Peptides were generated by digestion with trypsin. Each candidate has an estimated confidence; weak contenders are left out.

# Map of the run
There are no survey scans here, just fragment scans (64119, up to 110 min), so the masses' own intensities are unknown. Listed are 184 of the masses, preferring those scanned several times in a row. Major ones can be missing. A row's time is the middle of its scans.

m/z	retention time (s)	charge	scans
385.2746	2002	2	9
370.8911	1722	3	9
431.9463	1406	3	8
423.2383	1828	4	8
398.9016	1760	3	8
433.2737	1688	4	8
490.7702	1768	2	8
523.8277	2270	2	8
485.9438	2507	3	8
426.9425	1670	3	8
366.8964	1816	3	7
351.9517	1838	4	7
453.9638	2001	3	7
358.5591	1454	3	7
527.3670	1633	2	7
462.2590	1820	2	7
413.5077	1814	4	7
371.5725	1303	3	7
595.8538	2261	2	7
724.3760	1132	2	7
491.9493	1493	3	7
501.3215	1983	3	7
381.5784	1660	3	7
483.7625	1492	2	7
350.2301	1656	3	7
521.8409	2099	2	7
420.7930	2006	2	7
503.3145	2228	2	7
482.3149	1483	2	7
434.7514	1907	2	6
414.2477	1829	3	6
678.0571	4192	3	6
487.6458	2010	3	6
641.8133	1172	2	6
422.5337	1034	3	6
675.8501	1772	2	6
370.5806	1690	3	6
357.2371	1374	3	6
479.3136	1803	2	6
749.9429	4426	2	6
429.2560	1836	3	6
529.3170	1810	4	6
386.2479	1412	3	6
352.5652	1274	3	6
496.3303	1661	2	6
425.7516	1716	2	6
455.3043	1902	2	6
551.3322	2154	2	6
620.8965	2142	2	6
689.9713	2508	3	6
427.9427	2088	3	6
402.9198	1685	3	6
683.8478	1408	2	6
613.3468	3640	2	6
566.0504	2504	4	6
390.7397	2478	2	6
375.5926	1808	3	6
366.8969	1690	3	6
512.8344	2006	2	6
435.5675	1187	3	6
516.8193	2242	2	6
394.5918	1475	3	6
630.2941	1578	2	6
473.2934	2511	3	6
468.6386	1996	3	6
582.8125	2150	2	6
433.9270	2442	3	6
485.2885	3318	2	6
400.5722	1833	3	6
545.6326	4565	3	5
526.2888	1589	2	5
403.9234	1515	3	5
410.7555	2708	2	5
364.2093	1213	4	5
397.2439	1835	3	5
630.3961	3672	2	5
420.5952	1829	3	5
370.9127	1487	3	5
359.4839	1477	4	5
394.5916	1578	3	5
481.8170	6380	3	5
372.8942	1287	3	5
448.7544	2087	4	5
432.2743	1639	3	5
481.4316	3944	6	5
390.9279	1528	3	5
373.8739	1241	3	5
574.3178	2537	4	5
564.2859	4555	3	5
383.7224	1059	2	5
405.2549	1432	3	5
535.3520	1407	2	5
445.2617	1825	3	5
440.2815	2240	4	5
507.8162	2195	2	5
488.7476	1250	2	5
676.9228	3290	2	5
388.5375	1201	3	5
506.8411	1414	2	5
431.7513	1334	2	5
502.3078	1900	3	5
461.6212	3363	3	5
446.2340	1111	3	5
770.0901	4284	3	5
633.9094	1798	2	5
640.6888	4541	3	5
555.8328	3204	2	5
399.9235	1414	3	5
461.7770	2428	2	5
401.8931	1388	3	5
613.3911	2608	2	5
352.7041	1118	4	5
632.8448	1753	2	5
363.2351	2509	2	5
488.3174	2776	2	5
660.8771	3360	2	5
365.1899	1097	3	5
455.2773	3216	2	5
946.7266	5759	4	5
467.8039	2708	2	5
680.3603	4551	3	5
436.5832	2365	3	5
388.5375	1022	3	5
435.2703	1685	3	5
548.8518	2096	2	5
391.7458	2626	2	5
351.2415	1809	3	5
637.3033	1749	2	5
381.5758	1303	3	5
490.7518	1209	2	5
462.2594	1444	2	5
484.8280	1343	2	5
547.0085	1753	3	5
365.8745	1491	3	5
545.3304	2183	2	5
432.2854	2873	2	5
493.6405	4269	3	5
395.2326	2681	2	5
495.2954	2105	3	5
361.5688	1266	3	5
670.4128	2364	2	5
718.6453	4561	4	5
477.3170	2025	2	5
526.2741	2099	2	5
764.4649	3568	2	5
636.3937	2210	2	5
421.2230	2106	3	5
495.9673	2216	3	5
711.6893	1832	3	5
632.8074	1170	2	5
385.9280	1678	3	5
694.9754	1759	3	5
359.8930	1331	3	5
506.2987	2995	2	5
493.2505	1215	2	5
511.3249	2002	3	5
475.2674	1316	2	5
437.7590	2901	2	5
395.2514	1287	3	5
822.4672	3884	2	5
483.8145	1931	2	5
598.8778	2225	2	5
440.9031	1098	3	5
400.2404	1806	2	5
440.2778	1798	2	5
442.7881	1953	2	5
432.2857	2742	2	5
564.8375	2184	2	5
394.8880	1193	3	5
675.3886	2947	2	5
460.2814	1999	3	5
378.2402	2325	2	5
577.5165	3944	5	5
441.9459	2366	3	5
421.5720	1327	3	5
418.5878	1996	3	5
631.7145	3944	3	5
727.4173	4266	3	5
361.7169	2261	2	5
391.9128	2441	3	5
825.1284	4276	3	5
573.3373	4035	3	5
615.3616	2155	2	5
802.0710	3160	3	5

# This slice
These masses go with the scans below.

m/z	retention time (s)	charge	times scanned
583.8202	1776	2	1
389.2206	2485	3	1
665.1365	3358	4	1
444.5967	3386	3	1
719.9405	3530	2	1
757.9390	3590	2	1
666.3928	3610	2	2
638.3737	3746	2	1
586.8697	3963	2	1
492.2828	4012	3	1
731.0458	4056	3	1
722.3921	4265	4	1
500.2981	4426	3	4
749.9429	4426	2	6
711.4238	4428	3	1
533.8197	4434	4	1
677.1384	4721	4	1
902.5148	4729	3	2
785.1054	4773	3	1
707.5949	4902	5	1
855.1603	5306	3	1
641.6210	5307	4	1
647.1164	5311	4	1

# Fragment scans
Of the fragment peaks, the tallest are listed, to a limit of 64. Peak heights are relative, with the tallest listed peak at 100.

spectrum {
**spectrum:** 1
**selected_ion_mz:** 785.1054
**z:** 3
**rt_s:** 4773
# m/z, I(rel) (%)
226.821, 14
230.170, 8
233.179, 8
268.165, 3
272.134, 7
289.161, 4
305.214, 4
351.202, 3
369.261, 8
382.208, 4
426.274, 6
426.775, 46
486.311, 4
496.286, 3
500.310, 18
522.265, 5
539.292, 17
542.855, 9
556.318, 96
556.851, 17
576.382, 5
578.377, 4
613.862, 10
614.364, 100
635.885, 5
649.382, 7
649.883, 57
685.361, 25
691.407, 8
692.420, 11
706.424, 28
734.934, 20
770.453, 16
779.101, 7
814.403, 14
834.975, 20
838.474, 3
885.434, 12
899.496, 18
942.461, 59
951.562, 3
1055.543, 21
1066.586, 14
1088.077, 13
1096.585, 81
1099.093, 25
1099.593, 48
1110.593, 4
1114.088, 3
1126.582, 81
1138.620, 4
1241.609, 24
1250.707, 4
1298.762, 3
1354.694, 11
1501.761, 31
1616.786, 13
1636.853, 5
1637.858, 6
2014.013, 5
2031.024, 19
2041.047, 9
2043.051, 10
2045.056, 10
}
Ions assigned: 289.161 [y2]; 556.318 [y5]; 685.361 [y6]; 814.403 [y7]; 885.434 [y8]; 942.461 [y9]; 1055.543 [y10]; 1126.582 [y11]; 1241.609 [y12]; 1354.694 [y13]; 1501.761 [y14]; 1616.786 [y15]; 369.261 [b1 2+]; 426.775 [b2 2+]; 500.310 [b3 2+]; 556.851 [b4 2+]; 614.364 [b5 2+]; 1298.762 [b6]; 649.883 [b6 2+]; 706.424 [b7 2+]; 734.934 [b8 2+]; 770.453 [b9 2+]; 834.975 [b10 2+]; 899.496 [b11 2+]; 272.134 [y2-NH3]; 539.292 [y5-NH3]; 779.101 [precursor-H2O 3+]; 268.165 [int(PGL)]; 382.208 [int(PGLN)]; 305.214 [cleaved tag]
Sequences that fit:
  [+304.2071]-K[+304.2071]DFLDALGAEEPGLNR (0.99)

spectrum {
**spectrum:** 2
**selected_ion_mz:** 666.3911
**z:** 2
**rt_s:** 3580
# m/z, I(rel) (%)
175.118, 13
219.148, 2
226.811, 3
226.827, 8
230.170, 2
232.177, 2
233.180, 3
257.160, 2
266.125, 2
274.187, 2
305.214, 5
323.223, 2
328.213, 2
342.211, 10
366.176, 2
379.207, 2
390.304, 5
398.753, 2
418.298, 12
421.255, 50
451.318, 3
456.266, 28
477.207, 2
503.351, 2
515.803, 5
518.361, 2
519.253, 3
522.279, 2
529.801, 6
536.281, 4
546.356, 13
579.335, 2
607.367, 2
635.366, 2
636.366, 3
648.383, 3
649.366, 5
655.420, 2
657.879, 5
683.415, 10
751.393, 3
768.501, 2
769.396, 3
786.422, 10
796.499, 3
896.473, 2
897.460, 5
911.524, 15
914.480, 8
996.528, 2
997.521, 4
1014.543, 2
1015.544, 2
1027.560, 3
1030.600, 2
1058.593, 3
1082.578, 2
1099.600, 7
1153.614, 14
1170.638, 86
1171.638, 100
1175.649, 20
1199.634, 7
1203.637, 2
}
Ions assigned: 175.118 [y1]; 274.187 [y2]; 421.255 [y3]; 536.281 [y4]; 649.366 [y5]; 786.422 [y6]; 914.480 [y7]; 418.298 [b1]; 546.356 [b2]; 683.415 [b3]; 796.499 [b4]; 398.753 [b4 2+]; 911.524 [b5]; 456.266 [b5 2+]; 1058.593 [b6]; 529.801 [b6 2+]; 579.335 [b7 2+]; 257.160 [y2-NH3]; 519.253 [y4-NH3]; 769.396 [y6-NH3]; 896.473 [y7-H2O]; 897.460 [y7-NH3]; 390.304 [a1]; 518.361 [a2]; 655.420 [a3]; 768.501 [a4]; 1030.600 [a6]; 657.879 [precursor-NH3 2+]; 366.176 [int(HID)]; 379.207 [int(QHI)]; 305.214 [cleaved tag]
Sequences that fit:
  [+304.2071]-LQHIDFVR (0.99)

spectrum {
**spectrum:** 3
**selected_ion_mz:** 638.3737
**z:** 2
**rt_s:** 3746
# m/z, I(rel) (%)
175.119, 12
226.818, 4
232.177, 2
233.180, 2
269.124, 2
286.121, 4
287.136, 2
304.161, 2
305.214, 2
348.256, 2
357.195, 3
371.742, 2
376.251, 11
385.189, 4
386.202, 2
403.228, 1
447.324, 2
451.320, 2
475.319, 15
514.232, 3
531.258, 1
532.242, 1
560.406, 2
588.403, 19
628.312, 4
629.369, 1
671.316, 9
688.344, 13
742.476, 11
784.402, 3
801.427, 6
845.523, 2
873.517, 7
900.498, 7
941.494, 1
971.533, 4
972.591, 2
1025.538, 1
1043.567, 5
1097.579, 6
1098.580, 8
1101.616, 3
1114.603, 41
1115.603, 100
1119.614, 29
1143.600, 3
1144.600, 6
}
Ions assigned: 175.119 [y1]; 304.161 [y2]; 403.228 [y3]; 688.344 [y6]; 801.427 [y7]; 900.498 [y8]; 376.251 [b1]; 475.319 [b2]; 588.403 [b3]; 742.476 [b5]; 873.517 [b6]; 972.591 [b7]; 287.136 [y2-NH3]; 386.202 [y3-NH3]; 671.316 [y6-NH3]; 784.402 [y7-NH3]; 348.256 [a1]; 447.324 [a2]; 560.406 [a3]; 845.523 [a6]; 629.369 [precursor-H2O 2+]; 286.121 [int(PGM)]; 385.189 [int(PGMV)]; 514.232 [int(PGMVE)]; 305.214 [cleaved tag]
Sequences that fit:
  [+304.2071]-AVLPGMVER (0.99)

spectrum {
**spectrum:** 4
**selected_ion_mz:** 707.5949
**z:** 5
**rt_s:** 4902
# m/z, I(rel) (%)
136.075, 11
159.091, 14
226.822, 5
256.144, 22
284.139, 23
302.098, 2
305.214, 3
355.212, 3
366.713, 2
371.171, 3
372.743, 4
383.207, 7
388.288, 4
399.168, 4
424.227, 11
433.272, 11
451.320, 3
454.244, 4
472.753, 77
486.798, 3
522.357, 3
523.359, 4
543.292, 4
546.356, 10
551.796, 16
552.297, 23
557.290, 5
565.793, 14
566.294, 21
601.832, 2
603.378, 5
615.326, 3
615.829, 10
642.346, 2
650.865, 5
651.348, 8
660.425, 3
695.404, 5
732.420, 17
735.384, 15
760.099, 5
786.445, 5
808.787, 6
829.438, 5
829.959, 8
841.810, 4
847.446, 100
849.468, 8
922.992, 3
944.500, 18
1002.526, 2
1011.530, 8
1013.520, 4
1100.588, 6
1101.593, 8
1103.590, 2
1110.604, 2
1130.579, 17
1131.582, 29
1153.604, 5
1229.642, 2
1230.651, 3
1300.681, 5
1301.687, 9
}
Ions assigned: 372.743 [y3 2+]; 486.798 [y5 2+]; 650.865 [y8 2+]; 786.445 [y11 2+]; 829.959 [y12 2+]; 922.992 [y14 2+]; 808.787 [y16 3+]; 841.810 [y17 3+]; 735.384 [b4]; 1011.530 [b6]; 1110.604 [b7]; 136.075 [Y immonium]; 305.214 [cleaved tag]
Sequences that fit:
  [+304.2071]-ISDDLYVFK[+304.2071]DASGTINVDIDHK[+304.2071]R (0.90)

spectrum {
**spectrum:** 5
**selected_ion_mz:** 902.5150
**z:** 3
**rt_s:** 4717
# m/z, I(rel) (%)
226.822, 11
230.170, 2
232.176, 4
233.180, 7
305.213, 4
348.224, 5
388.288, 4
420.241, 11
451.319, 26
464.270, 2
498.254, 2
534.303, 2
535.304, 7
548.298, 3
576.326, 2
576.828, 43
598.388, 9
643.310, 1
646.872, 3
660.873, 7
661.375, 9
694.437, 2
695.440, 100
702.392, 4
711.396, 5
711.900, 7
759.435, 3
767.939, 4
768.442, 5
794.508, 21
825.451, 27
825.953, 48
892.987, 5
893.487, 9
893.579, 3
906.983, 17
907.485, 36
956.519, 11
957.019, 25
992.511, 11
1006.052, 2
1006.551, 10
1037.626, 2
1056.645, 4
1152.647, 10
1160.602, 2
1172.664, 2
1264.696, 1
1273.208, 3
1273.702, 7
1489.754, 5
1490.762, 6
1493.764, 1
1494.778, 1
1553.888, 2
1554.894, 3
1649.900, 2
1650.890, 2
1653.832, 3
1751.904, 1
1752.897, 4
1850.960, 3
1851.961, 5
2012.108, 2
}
Ions assigned: 451.319 [y1]; 598.388 [y2]; 695.440 [y3]; 348.224 [y3 2+]; 794.508 [y4]; 893.579 [y5]; 1056.645 [y6]; 1553.888 [y11]; 420.241 [b1]; 548.298 [b2]; 1037.626 [b4]; 1152.647 [b5]; 576.828 [b5 2+]; 660.873 [b7 2+]; 711.396 [b8 2+]; 767.939 [b9 2+]; 1649.900 [b10]; 825.451 [b10 2+]; 906.983 [b11 2+]; 956.519 [b12 2+]; 1006.052 [b13 2+]; 768.442 [y11-H2O 2+]; 1650.890 [y12-H2O]; 825.953 [y12-H2O 2+]; 702.392 [b8-H2O 2+]; 498.254 [int(PATLD)]; 305.213 [cleaved tag]; 661.375 [b7 2+ M+1]; 711.900 [b8 2+ M+1]; 907.485 [b11 2+ M+1]; 957.019 [b12 2+ M+1]; 1554.894 [y11 M+1]
Sequences that fit:
  [+304.2071]-DQGK[+304.2071]DPATLDYVVPFK[+304.2071] (0.99)

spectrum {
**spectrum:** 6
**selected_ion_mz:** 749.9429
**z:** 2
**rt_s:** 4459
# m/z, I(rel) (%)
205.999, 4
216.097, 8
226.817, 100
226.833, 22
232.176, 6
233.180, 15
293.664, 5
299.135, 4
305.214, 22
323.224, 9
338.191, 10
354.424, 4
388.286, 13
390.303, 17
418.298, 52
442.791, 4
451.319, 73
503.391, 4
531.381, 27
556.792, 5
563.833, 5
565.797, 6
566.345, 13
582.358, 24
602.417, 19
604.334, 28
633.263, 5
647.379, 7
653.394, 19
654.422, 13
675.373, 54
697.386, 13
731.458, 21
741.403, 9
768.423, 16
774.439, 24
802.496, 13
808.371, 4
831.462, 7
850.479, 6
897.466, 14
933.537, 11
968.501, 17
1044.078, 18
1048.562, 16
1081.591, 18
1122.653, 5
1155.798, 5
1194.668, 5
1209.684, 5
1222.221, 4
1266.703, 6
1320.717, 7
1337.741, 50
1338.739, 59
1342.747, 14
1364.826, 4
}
Ions assigned: 451.319 [y1]; 566.345 [y2]; 697.386 [y3]; 768.423 [y4]; 897.466 [y5]; 968.501 [y6]; 1081.591 [y7]; 418.298 [b1]; 531.381 [b2]; 602.417 [b3]; 731.458 [b4]; 802.496 [b5]; 933.537 [b6]; 1048.562 [b7]; 390.303 [a1]; 503.391 [a2]; 305.214 [cleaved tag]
Sequences that fit:
  [+304.2071]-LIAEAMDK[+304.2071] (0.99)
Further peaks fit a co-eluting peptide: [+304.2071]-NGQAVGTNTIGSSEAC[+57.0215]MLGGMAMK[+304.2071] (4+, m/z 749.12): 582.358 [y2]; 604.334 [b3]; 653.394 [y3]; 675.373 [b4]; 774.439 [b5]; 831.462 [b6]

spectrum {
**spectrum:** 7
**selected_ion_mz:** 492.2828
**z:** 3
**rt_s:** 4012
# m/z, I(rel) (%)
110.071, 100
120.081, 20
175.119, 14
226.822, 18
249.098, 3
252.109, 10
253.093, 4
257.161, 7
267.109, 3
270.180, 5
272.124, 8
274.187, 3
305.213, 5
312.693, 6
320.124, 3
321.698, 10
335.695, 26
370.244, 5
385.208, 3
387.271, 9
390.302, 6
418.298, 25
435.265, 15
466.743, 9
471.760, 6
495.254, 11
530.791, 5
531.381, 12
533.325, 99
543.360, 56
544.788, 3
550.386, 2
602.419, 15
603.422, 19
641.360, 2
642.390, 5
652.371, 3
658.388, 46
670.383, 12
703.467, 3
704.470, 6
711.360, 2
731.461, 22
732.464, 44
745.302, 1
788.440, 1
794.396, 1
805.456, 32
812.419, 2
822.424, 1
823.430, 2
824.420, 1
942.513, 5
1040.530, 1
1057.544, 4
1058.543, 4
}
Ions assigned: 175.119 [y1]; 274.187 [y2]; 387.271 [y3]; 543.360 [y5]; 658.388 [y6]; 805.456 [y7]; 942.513 [y8]; 471.760 [y8 2+]; 1057.544 [y9]; 418.298 [b1]; 533.325 [b2]; 670.383 [b3]; 335.695 [b3 2+]; 466.743 [b5 2+]; 495.254 [b6 2+]; 544.788 [b7 2+]; 257.161 [y2-NH3]; 370.244 [y3-NH3]; 641.360 [y6-NH3]; 652.371 [b3-H2O]; 390.302 [a1]; 642.390 [a3]; 253.093 [int(DH)]; 270.180 [int(GVL)]; 272.124 [int(DGV)]; 320.124 [int(FDG)]; 385.208 [int(DGVL)]; 110.071 [H immonium]; 120.081 [F immonium]; 305.213 [cleaved tag]; 1058.543 [y9 M+1]
Sequences that fit:
  [+304.2071]-LDHFDGVLVR (0.99)

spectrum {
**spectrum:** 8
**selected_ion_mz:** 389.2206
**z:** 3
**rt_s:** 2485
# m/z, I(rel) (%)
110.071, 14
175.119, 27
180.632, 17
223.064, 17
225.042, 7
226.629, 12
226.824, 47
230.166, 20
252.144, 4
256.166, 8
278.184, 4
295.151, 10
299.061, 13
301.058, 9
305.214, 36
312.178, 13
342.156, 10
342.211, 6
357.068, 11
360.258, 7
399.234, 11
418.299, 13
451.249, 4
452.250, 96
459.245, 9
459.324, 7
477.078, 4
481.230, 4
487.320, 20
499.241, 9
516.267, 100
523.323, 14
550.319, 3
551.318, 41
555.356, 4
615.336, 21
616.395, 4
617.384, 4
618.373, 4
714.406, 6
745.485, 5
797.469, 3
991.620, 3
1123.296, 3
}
Ions assigned: 175.119 [y1]; 312.178 [y2]; 459.245 [y3]; 516.267 [y4]; 615.336 [y5]; 714.406 [y6]; 452.250 [b1]; 551.318 [b2]; 295.151 [y2-NH3]; 499.241 [y4-NH3]; 487.320 [b2-CH4SO]; 523.323 [a2]; 256.166 [int(VVG)]; 342.156 [int(GFH)]; 110.071 [H immonium]; 305.214 [cleaved tag]
Sequences that fit:
  [+304.2071]-M[+15.9949]VVGFHR (0.99)

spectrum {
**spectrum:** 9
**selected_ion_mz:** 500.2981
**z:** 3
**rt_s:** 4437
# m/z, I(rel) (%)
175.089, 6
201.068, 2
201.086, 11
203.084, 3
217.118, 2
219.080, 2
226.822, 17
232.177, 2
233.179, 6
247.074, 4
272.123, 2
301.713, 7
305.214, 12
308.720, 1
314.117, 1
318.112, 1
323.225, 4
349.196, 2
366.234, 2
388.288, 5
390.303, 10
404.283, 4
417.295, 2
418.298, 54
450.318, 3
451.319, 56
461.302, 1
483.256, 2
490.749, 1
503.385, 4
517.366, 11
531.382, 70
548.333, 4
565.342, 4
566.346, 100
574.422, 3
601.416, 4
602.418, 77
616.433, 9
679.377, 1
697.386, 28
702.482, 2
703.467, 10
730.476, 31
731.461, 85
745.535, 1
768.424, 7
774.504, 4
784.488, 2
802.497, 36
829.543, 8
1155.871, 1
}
Same neutral mass as scan 6, at another charge and at about the same time. Recurring here: that scan's b2, b3, b4, b5, y1, y2, y3 and y4.
Ions assigned: 451.319 [y1]; 566.346 [y2]; 697.386 [y3]; 349.196 [y3 2+]; 768.424 [y4]; 418.298 [b1]; 531.382 [b2]; 602.418 [b3]; 731.461 [b4]; 802.497 [b5]; 548.333 [y2-H2O]; 679.377 [y3-H2O]; 784.488 [b5-H2O]; 390.303 [a1]; 503.385 [a2]; 574.422 [a3]; 703.467 [a4]; 774.504 [a5]; 175.089 [int(AM-CO)]; 201.086 [int(AE)]; 203.084 [int(AM)]; 219.080 [int(MD-CO)]; 247.074 [int(MD)]; 272.123 [int(AEA)]; 318.112 [int(AMD)]; 305.214 [cleaved tag]
Sequences that fit:
  [+304.2071]-LIAEAMDK[+304.2071] (0.99)

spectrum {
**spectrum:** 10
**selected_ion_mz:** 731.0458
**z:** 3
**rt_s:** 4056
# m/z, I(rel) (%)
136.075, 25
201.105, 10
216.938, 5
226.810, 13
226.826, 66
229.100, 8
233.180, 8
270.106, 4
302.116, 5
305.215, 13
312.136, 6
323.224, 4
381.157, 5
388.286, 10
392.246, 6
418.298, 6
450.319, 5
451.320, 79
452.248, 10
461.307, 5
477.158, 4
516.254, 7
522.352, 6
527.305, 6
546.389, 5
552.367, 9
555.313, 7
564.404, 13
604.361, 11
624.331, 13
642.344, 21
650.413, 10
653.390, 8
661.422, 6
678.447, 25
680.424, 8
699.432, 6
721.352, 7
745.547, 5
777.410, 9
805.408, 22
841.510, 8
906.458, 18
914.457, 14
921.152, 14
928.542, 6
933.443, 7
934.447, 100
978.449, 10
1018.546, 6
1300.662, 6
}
Ions assigned: 451.320 [y1]; 564.404 [y2]; 678.447 [y3]; 841.510 [y4]; 928.542 [y5]; 392.246 [b1]; 555.313 [b2]; 642.344 [b3]; 805.408 [b4]; 934.447 [b5]; 546.389 [y2-H2O]; 661.422 [y3-NH3]; 624.331 [b3-H2O]; 777.410 [a4]; 906.458 [a5]; 201.105 [int(PM-CO)]; 229.100 [int(PM)]; 136.075 [Y immonium]; 305.215 [cleaved tag]
Sequences that fit:
  [+304.2071]-SYSYEPMTSYNIK[+304.2071] (0.99)

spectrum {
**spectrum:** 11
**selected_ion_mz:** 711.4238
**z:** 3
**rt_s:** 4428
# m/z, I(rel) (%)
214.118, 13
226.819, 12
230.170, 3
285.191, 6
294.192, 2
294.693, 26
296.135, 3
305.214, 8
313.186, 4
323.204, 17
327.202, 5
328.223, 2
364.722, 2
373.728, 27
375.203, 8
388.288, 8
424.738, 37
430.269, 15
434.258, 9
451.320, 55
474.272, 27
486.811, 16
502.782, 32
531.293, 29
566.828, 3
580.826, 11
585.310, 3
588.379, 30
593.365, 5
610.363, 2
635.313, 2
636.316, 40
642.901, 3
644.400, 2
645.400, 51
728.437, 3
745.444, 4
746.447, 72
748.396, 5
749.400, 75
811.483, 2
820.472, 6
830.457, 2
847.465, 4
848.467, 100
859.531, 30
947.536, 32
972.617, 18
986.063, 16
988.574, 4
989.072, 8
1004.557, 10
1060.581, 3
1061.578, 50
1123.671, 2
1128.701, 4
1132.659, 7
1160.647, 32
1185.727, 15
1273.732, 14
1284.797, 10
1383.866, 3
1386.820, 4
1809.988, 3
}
Ions assigned: 451.320 [y1]; 588.379 [y2]; 294.693 [y2 2+]; 645.400 [y3]; 323.204 [y3 2+]; 746.447 [y4]; 373.728 [y4 2+]; 859.531 [y5]; 430.269 [y5 2+]; 972.617 [y6]; 486.811 [y6 2+]; 1128.701 [y8]; 1185.727 [y9]; 593.365 [y9 2+]; 1284.797 [y10]; 642.901 [y10 2+]; 1383.866 [y11]; 434.258 [b1]; 636.316 [b3]; 749.400 [b4]; 848.467 [b5]; 947.536 [b6]; 1004.557 [b7]; 1061.578 [b8]; 1160.647 [b9]; 1273.732 [b10]; 1386.820 [b11]; 728.437 [y4-H2O]; 364.722 [y4-H2O 2+]; 830.457 [b5-H2O]; 820.472 [a5]; 1132.659 [a9]; 214.118 [int(VGG)]; 296.135 [int(TGH)]; 313.186 [int(VVGG)]; 327.202 [int(GGVL)]; 328.223 [int(LIT)]; 305.214 [cleaved tag]
Sequences that fit:
  [+304.2071]-ESDLVVGGVLITGHK[+304.2071] (0.99)

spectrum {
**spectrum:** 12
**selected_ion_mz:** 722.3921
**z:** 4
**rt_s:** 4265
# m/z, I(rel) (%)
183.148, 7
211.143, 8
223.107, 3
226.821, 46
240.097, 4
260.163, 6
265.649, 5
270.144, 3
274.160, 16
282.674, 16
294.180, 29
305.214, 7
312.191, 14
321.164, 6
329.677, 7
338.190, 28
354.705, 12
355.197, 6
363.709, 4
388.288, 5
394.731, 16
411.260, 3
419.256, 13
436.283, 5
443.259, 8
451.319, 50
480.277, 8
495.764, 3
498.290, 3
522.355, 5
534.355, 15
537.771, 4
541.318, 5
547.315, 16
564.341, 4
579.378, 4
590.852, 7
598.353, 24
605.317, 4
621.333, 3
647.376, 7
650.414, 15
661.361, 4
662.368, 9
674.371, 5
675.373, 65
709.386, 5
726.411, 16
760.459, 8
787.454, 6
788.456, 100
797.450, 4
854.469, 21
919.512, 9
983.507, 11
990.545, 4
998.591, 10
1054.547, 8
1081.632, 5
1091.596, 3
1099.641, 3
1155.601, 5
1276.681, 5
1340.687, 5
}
Ions assigned: nothing assigned
Sequences that fit: no peptide assigned

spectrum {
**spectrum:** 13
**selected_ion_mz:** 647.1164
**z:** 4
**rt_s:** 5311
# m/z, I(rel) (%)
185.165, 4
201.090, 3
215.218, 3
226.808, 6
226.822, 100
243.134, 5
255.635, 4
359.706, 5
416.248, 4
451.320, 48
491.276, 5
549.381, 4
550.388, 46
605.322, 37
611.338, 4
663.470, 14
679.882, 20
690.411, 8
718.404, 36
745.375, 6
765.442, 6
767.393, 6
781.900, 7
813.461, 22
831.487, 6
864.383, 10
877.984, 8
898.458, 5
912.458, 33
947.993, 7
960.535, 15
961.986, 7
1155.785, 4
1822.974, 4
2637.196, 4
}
Ions assigned: 451.320 [y1]; 550.388 [y2]; 663.470 [y3]; 679.882 [y9 2+]; 813.461 [y12 2+]; 877.984 [y13 2+]; 491.276 [b2]; 605.322 [b3]; 718.404 [b4]; 831.487 [b5]; 960.535 [b6]; 690.411 [a4]; 243.134 [int(LE)]
Sequences that fit:
  [+304.2071]-GENILEPGLPESFNVLVK[+304.2071] and a sodium ion in place of a proton (+21.982 Da), position not fixed by the fragments (0.90)

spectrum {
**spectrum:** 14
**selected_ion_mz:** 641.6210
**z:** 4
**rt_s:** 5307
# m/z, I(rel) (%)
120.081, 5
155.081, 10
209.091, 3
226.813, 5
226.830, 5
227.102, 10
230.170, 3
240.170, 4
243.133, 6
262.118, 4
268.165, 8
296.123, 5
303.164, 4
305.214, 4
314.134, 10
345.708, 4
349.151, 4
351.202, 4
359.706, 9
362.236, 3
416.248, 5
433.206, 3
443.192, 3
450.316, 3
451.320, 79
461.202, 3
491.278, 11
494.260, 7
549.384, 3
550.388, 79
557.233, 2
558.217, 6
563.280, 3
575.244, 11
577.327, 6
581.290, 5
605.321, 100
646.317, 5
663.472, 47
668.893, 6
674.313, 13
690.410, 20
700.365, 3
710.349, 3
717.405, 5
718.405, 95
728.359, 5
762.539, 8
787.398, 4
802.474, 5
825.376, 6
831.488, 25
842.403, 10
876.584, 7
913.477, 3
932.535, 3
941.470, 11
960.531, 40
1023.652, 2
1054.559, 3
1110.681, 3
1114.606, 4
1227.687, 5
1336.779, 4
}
Against scan 13, this peptide measures about 21.98 Da lighter. Recurring here: that scan's b2, b3, b4, b5, b6, y1, y2 and y3. Shifted by that mass, divided by the ion's charge: scan 13's y9 2+ to 668.893, y12 2+ to 802.474.
Ions assigned: 451.320 [y1]; 550.388 [y2]; 663.472 [y3]; 762.539 [y4]; 876.584 [y5]; 1023.652 [y6]; 1110.681 [y7]; 1336.779 [y9]; 668.893 [y9 2+]; 802.474 [y12 2+]; 362.236 [b1]; 491.278 [b2]; 605.321 [b3]; 718.405 [b4]; 831.488 [b5]; 960.531 [b6]; 1114.606 [b8]; 1227.687 [b9]; 577.327 [a3]; 690.410 [a4]; 932.535 [a6]; 155.081 [int(PG)]; 209.091 [int(EP-H2O)]; 227.102 [int(EP)]; 243.133 [int(LE)]; 262.118 [int(FN)]; 268.165 [int(PGL)]; 296.123 [int(PES-H2O)]; 314.134 [int(PES)]; 349.151 [int(SFN)]; 461.202 [int(PESF)]; 494.260 [int(PGLPE)]; 575.244 [int(PESFN)]; 581.290 [int(PGLPES)]; 674.313 [int(PESFNV)]; 120.081 [F immonium]; 305.214 [cleaved tag]
Sequences that fit:
  [+304.2071]-GENILEPGLPESFNVLVK[+304.2071] (0.99)

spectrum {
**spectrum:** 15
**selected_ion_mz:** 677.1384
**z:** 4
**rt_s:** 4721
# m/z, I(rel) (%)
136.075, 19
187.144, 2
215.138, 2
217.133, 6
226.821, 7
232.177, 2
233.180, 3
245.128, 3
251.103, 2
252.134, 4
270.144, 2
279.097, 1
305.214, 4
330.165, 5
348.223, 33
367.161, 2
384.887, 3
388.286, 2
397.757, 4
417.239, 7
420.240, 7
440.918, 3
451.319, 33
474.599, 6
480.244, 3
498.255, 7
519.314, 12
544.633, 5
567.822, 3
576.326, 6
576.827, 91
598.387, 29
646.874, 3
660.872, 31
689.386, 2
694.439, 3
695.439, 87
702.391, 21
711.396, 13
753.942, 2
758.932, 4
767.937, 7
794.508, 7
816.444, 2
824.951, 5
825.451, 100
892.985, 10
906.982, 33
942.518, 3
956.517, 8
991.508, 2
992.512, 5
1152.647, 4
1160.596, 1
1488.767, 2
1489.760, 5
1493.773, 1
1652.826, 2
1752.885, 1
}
Same neutral mass as scan 5, at another charge and at about the same time. The peaks in common include that scan's b10 2+, b11 2+, b12 2+, y1, y2, y3, y3 2+ and y4.
Ions assigned: 451.319 [y1]; 598.387 [y2]; 695.439 [y3]; 348.223 [y3 2+]; 794.508 [y4]; 397.757 [y4 2+]; 420.240 [b1]; 519.314 [b4 2+]; 1152.647 [b5]; 576.827 [b5 2+]; 660.872 [b7 2+]; 711.396 [b8 2+]; 767.937 [b9 2+]; 825.451 [b10 2+]; 906.982 [b11 2+]; 956.517 [b12 2+]; 567.822 [b5-H2O 2+]; 702.391 [b8-H2O 2+]; 758.932 [b9-H2O 2+]; 816.444 [b10-H2O 2+]; 187.144 [int(TL-CO)]; 215.138 [int(TL)]; 217.133 [int(PF-CO)]; 245.128 [int(PF)]; 251.103 [int(DY-CO)]; 252.134 [int(PAT-H2O)]; 270.144 [int(PAT)]; 279.097 [int(DY)]; 330.165 [int(TLD)]; 498.255 [int(PATLD)]; 136.075 [Y immonium]; 305.214 [cleaved tag]
Sequences that fit:
  [+304.2071]-DQGK[+304.2071]DPATLDYVVPFK[+304.2071] (0.99)

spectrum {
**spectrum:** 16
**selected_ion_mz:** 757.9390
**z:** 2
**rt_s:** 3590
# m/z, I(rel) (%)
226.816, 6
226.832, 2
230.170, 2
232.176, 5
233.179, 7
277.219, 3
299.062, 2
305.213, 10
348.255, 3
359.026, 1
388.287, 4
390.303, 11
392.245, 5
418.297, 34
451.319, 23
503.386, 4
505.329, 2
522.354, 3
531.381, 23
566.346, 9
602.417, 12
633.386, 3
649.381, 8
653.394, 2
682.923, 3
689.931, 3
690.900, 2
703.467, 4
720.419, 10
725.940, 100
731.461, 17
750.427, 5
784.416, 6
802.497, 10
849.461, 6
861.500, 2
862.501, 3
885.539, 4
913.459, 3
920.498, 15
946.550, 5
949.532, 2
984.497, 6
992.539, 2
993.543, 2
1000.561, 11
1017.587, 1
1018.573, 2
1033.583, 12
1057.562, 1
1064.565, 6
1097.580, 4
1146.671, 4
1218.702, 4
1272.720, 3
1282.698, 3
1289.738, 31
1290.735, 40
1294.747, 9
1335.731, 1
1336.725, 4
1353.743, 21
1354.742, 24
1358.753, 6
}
Against scan 9, this peptide measures about 15.99 Da heavier. The peaks in common include scan 9's b1, b2, b3, b4, b5, y1 and y2. Shifted by that mass: scan 9's y4 to 784.416.
Ions assigned: 451.319 [y1]; 566.346 [y2]; 784.416 [y4]; 913.459 [y5]; 984.497 [y6]; 1097.580 [y7]; 418.297 [b1]; 531.381 [b2]; 602.417 [b3]; 731.461 [b4]; 802.497 [b5]; 949.532 [b6]; 1064.565 [b7]; 649.381 [y3-CH4SO]; 720.419 [y4-CH4SO]; 849.461 [y5-CH4SO]; 920.498 [y6-CH4SO]; 1033.583 [y7-CH4SO]; 885.539 [b6-CH4SO]; 1000.561 [b7-CH4SO]; 390.303 [a1]; 503.386 [a2]; 703.467 [a4]; 725.940 [precursor-CH4SO 2+]; 305.213 [cleaved tag]
Sequences that fit:
  [+304.2071]-LIAEAM[+15.9949]DK[+304.2071] (0.99)

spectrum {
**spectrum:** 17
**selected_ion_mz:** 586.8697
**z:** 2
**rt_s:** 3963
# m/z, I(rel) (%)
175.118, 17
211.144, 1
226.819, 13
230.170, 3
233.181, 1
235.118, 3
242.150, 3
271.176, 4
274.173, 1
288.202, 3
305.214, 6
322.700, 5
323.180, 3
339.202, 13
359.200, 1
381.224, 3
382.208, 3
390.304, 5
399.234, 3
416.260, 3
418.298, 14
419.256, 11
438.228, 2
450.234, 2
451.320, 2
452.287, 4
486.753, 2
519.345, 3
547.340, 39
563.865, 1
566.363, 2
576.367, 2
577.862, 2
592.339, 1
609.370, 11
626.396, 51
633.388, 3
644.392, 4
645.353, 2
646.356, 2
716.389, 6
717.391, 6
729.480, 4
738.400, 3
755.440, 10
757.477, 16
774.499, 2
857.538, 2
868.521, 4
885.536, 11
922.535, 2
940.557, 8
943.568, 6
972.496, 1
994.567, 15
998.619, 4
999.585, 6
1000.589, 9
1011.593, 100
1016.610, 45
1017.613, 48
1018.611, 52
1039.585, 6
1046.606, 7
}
Ions assigned: 175.118 [y1]; 288.202 [y2]; 416.260 [y3]; 626.396 [y5]; 755.440 [y6]; 418.298 [b1]; 547.340 [b2]; 644.392 [b3]; 757.477 [b4]; 885.536 [b5]; 998.619 [b6]; 271.176 [y2-NH3]; 399.234 [y3-NH3]; 609.370 [y5-NH3]; 390.304 [a1]; 519.345 [a2]; 729.480 [a4]; 857.538 [a5]; 577.862 [precursor-H2O 2+]; 339.202 [int(PLQ)]; 452.287 [int(PLQL)]; 305.214 [cleaved tag]
Sequences that fit:
  [+304.2071]-IEPLQLR (0.99)

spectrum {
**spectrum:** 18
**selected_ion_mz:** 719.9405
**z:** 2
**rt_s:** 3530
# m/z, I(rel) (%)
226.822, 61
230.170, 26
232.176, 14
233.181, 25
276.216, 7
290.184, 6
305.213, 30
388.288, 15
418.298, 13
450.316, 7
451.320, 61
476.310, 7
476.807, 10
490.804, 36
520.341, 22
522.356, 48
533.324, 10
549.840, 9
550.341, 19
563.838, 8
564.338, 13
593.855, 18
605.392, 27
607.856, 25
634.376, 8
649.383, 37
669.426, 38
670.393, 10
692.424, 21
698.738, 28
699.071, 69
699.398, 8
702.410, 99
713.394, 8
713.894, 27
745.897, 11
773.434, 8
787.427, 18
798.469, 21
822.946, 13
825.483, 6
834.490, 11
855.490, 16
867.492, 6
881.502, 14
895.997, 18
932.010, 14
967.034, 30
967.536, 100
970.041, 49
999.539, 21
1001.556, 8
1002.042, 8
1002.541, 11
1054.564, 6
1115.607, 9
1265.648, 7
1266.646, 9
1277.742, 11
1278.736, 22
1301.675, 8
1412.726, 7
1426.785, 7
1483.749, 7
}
Ions assigned: 451.320 [y1]; 605.392 [y3]; 692.424 [y4]; 418.298 [b1]; 533.324 [b2]; 634.376 [b3]; 834.490 [b5]; 305.213 [cleaved tag]
Sequences that fit:
  [+304.2071]-IDTLSPGK[+304.2071] (0.90)

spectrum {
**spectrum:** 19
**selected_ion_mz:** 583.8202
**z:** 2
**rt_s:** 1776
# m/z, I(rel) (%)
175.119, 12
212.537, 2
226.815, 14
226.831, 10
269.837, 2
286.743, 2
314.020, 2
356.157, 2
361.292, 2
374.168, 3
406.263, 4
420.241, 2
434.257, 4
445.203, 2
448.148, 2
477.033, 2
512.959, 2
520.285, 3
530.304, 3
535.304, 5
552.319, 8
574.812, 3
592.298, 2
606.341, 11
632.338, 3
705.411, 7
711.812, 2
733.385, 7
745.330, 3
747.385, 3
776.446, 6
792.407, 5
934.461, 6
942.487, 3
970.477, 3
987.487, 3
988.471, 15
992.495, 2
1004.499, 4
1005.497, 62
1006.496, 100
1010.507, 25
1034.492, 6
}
Ions assigned: 175.119 [y1]; 632.338 [y6]; 733.385 [y7]; 434.257 [b1]; 535.304 [b2]; 606.341 [b3]; 705.411 [b4]; 776.446 [b5]; 374.168 [y3-NH3]; 445.203 [y4-NH3]; 406.263 [a1]; 574.812 [precursor-H2O 2+]
Sequences that fit:
  [+304.2071]-ETAVASER (0.99)

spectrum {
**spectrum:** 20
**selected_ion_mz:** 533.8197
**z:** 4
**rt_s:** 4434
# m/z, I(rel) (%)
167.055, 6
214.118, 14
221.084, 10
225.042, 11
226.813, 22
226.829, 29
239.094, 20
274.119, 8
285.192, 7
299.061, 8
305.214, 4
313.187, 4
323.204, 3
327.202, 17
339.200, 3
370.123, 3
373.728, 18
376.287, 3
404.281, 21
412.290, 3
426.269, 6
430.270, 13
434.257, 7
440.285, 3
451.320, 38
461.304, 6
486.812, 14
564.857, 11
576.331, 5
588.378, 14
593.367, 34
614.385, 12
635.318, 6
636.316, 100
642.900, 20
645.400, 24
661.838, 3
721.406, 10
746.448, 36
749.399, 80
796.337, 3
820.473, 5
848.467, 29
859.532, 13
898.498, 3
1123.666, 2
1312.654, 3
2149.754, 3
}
Same neutral mass as scan 11, in a different charge state and at about the same time. Shared peaks include that scan's y3 2+, y4, y4 2+, y5, y5 2+, y6 2+, y9 2+ and y10 2+.
Ions assigned: 451.320 [y1]; 588.378 [y2]; 645.400 [y3]; 323.204 [y3 2+]; 746.448 [y4]; 373.728 [y4 2+]; 859.532 [y5]; 430.270 [y5 2+]; 486.812 [y6 2+]; 564.857 [y8 2+]; 593.367 [y9 2+]; 642.900 [y10 2+]; 434.257 [b1]; 636.316 [b3]; 749.399 [b4]; 848.467 [b5]; 721.406 [a4]; 820.473 [a5]; 214.118 [int(VGG)]; 313.187 [int(VVGG)]; 327.202 [int(GGVL)]; 305.214 [cleaved tag]
Sequences that fit:
  [+304.2071]-ESDLVVGGVLITGHK[+304.2071] (0.99)

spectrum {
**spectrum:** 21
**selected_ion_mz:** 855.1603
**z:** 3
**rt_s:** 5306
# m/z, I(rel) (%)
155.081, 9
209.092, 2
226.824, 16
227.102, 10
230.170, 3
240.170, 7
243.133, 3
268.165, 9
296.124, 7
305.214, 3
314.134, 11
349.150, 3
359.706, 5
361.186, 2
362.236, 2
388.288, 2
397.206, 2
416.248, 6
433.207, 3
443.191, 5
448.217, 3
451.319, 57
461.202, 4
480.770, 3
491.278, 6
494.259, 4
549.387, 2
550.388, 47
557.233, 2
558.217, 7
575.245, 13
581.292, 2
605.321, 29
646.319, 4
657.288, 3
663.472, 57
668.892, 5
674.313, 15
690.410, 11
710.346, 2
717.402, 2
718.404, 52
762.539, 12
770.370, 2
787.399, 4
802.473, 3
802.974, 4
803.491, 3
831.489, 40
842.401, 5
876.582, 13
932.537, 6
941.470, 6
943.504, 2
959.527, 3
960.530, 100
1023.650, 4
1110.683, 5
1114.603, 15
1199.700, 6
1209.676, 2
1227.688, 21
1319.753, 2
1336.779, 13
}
Same neutral mass as scan 14, at another charge and at about the same time. The peaks in common include scan 14's y3, y4, y5, y6, y7, y9, y9 2+ and y12 2+.
Ions assigned: 451.319 [y1]; 550.388 [y2]; 663.472 [y3]; 762.539 [y4]; 876.582 [y5]; 1023.650 [y6]; 1110.683 [y7]; 1336.779 [y9]; 668.892 [y9 2+]; 802.473 [y12 2+]; 362.236 [b1]; 491.278 [b2]; 605.321 [b3]; 718.404 [b4]; 831.489 [b5]; 960.530 [b6]; 1114.603 [b8]; 1227.688 [b9]; 1319.753 [y9-NH3]; 943.504 [b6-NH3]; 1209.676 [b9-H2O]; 690.410 [a4]; 803.491 [a5]; 932.537 [a6]; 1199.700 [a9]; 155.081 [int(PG)]; 209.092 [int(EP-H2O)]; 227.102 [int(EP)]; 243.133 [int(LE)]; 268.165 [int(PGL)]; 296.124 [int(PES-H2O)]; 314.134 [int(PES)]; 349.150 [int(SFN)]; 361.186 [int(FNV)]; 397.206 [int(LEPG)]; 448.217 [int(SFNV)]; 461.202 [int(PESF)]; 494.259 [int(PGLPE)]; 575.245 [int(PESFN)]; 581.292 [int(PGLPES)]; 674.313 [int(PESFNV)]; 305.214 [cleaved tag]; 802.974 [y12 2+ M+1]
Sequences that fit:
  [+304.2071]-GENILEPGLPESFNVLVK[+304.2071] (0.99)

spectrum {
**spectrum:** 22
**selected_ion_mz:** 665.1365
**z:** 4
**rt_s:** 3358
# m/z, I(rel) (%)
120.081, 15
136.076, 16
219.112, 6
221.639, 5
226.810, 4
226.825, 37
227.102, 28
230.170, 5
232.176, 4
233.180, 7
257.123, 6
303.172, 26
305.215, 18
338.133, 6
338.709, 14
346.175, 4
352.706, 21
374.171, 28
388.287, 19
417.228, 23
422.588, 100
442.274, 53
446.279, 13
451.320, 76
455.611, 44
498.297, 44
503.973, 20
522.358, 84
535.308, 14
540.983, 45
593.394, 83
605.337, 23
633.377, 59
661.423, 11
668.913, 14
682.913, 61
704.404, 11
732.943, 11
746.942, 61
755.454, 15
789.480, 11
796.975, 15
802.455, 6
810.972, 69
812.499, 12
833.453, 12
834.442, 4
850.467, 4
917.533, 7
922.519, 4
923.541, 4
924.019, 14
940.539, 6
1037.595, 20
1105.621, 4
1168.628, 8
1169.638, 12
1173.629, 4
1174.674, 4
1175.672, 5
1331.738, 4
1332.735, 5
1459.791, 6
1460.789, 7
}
Ions assigned: 451.320 [y1]; 522.358 [y2]; 593.394 [y3]; 940.539 [y6]; 1037.595 [y7]; 442.274 [b1]; 221.639 [b1 2+]; 605.337 [b2]; 303.172 [b2 2+]; 704.404 [b3]; 352.706 [b3 2+]; 833.453 [b4]; 417.228 [b4 2+]; 633.377 [b5 2+]; 422.588 [b5 3+]; 682.913 [b6 2+]; 455.611 [b6 3+]; 746.942 [b7 2+]; 498.297 [b7 3+]; 810.972 [b8 2+]; 540.983 [b8 3+]; 924.019 [b10 2+]; 802.455 [b8-NH3 2+]; 219.112 [int(FA)]; 227.102 [int(PE)]; 257.123 [int(QQ)]; 374.171 [int(PEF)]; 661.423 [int(VEK[+304.2071])]; 789.480 [int(EK[+304.2071]VQ)]; 120.081 [F immonium]; 136.076 [Y immonium]; 305.215 [cleaved tag]
Sequences that fit:
  [+304.2071]-HYVEK[+304.2071]VQQPEFAAAK[+304.2071] (0.99)

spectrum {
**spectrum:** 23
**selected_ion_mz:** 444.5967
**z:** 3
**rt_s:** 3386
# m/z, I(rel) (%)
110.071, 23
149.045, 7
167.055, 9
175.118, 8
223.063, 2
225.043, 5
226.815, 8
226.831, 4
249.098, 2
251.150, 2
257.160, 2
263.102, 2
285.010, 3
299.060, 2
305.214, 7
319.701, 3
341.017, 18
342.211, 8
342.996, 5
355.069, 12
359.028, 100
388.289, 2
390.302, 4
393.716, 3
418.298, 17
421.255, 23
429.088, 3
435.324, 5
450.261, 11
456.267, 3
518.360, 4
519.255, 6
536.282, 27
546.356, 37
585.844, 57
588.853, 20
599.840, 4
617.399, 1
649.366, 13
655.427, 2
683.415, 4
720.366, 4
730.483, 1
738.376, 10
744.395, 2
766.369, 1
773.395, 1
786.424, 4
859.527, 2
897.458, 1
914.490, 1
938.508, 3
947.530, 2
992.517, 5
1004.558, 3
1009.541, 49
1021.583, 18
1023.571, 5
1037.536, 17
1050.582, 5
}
Same neutral mass as scan 2, at another charge, but 3 min earlier. The peaks in common include that scan's b3, b5 2+, y1, y3, y4, y5, y6 and y7.
Ions assigned: 175.118 [y1]; 421.255 [y3]; 536.282 [y4]; 649.366 [y5]; 786.424 [y6]; 393.716 [y6 2+]; 914.490 [y7]; 418.298 [b1]; 546.356 [b2]; 683.415 [b3]; 342.211 [b3 2+]; 456.267 [b5 2+]; 257.160 [y2-NH3]; 519.255 [y4-NH3]; 897.458 [y7-NH3]; 390.302 [a1]; 518.360 [a2]; 110.071 [H immonium]; 305.214 [cleaved tag]
Sequences that fit:
  [+304.2071]-LQHIDFVR (0.99)

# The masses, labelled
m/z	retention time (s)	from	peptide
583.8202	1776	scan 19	[+304.2071]-ETAVASER
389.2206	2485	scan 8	[+304.2071]-M[+15.9949]VVGFHR
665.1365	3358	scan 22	[+304.2071]-HYVEK[+304.2071]VQQPEFAAAK[+304.2071]
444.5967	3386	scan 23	[+304.2071]-LQHIDFVR
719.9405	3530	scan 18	[+304.2071]-IDTLSPGK[+304.2071]
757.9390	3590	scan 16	[+304.2071]-LIAEAM[+15.9949]DK[+304.2071]
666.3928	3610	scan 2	[+304.2071]-LQHIDFVR
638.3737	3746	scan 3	[+304.2071]-AVLPGMVER
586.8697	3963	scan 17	[+304.2071]-IEPLQLR
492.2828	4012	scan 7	[+304.2071]-LDHFDGVLVR
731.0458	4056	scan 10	[+304.2071]-SYSYEPMTSYNIK[+304.2071]
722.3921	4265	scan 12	unknown
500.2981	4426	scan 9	[+304.2071]-LIAEAMDK[+304.2071]
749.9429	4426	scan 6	[+304.2071]-LIAEAMDK[+304.2071]
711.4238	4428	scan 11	[+304.2071]-ESDLVVGGVLITGHK[+304.2071]
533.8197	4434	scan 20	[+304.2071]-ESDLVVGGVLITGHK[+304.2071]
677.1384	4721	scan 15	[+304.2071]-DQGK[+304.2071]DPATLDYVVPFK[+304.2071]
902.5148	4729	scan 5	[+304.2071]-DQGK[+304.2071]DPATLDYVVPFK[+304.2071]
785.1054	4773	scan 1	[+304.2071]-K[+304.2071]DFLDALGAEEPGLNR
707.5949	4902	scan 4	[+304.2071]-ISDDLYVFK[+304.2071]DASGTINVDIDHK[+304.2071]R
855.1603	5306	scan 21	[+304.2071]-GENILEPGLPESFNVLVK[+304.2071]
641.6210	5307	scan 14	[+304.2071]-GENILEPGLPESFNVLVK[+304.2071]
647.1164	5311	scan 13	[+304.2071]-GENILEPGLPESFNVLVK[+304.2071] and a sodium ion in place of a proton (+21.982 Da), position not fixed by the fragments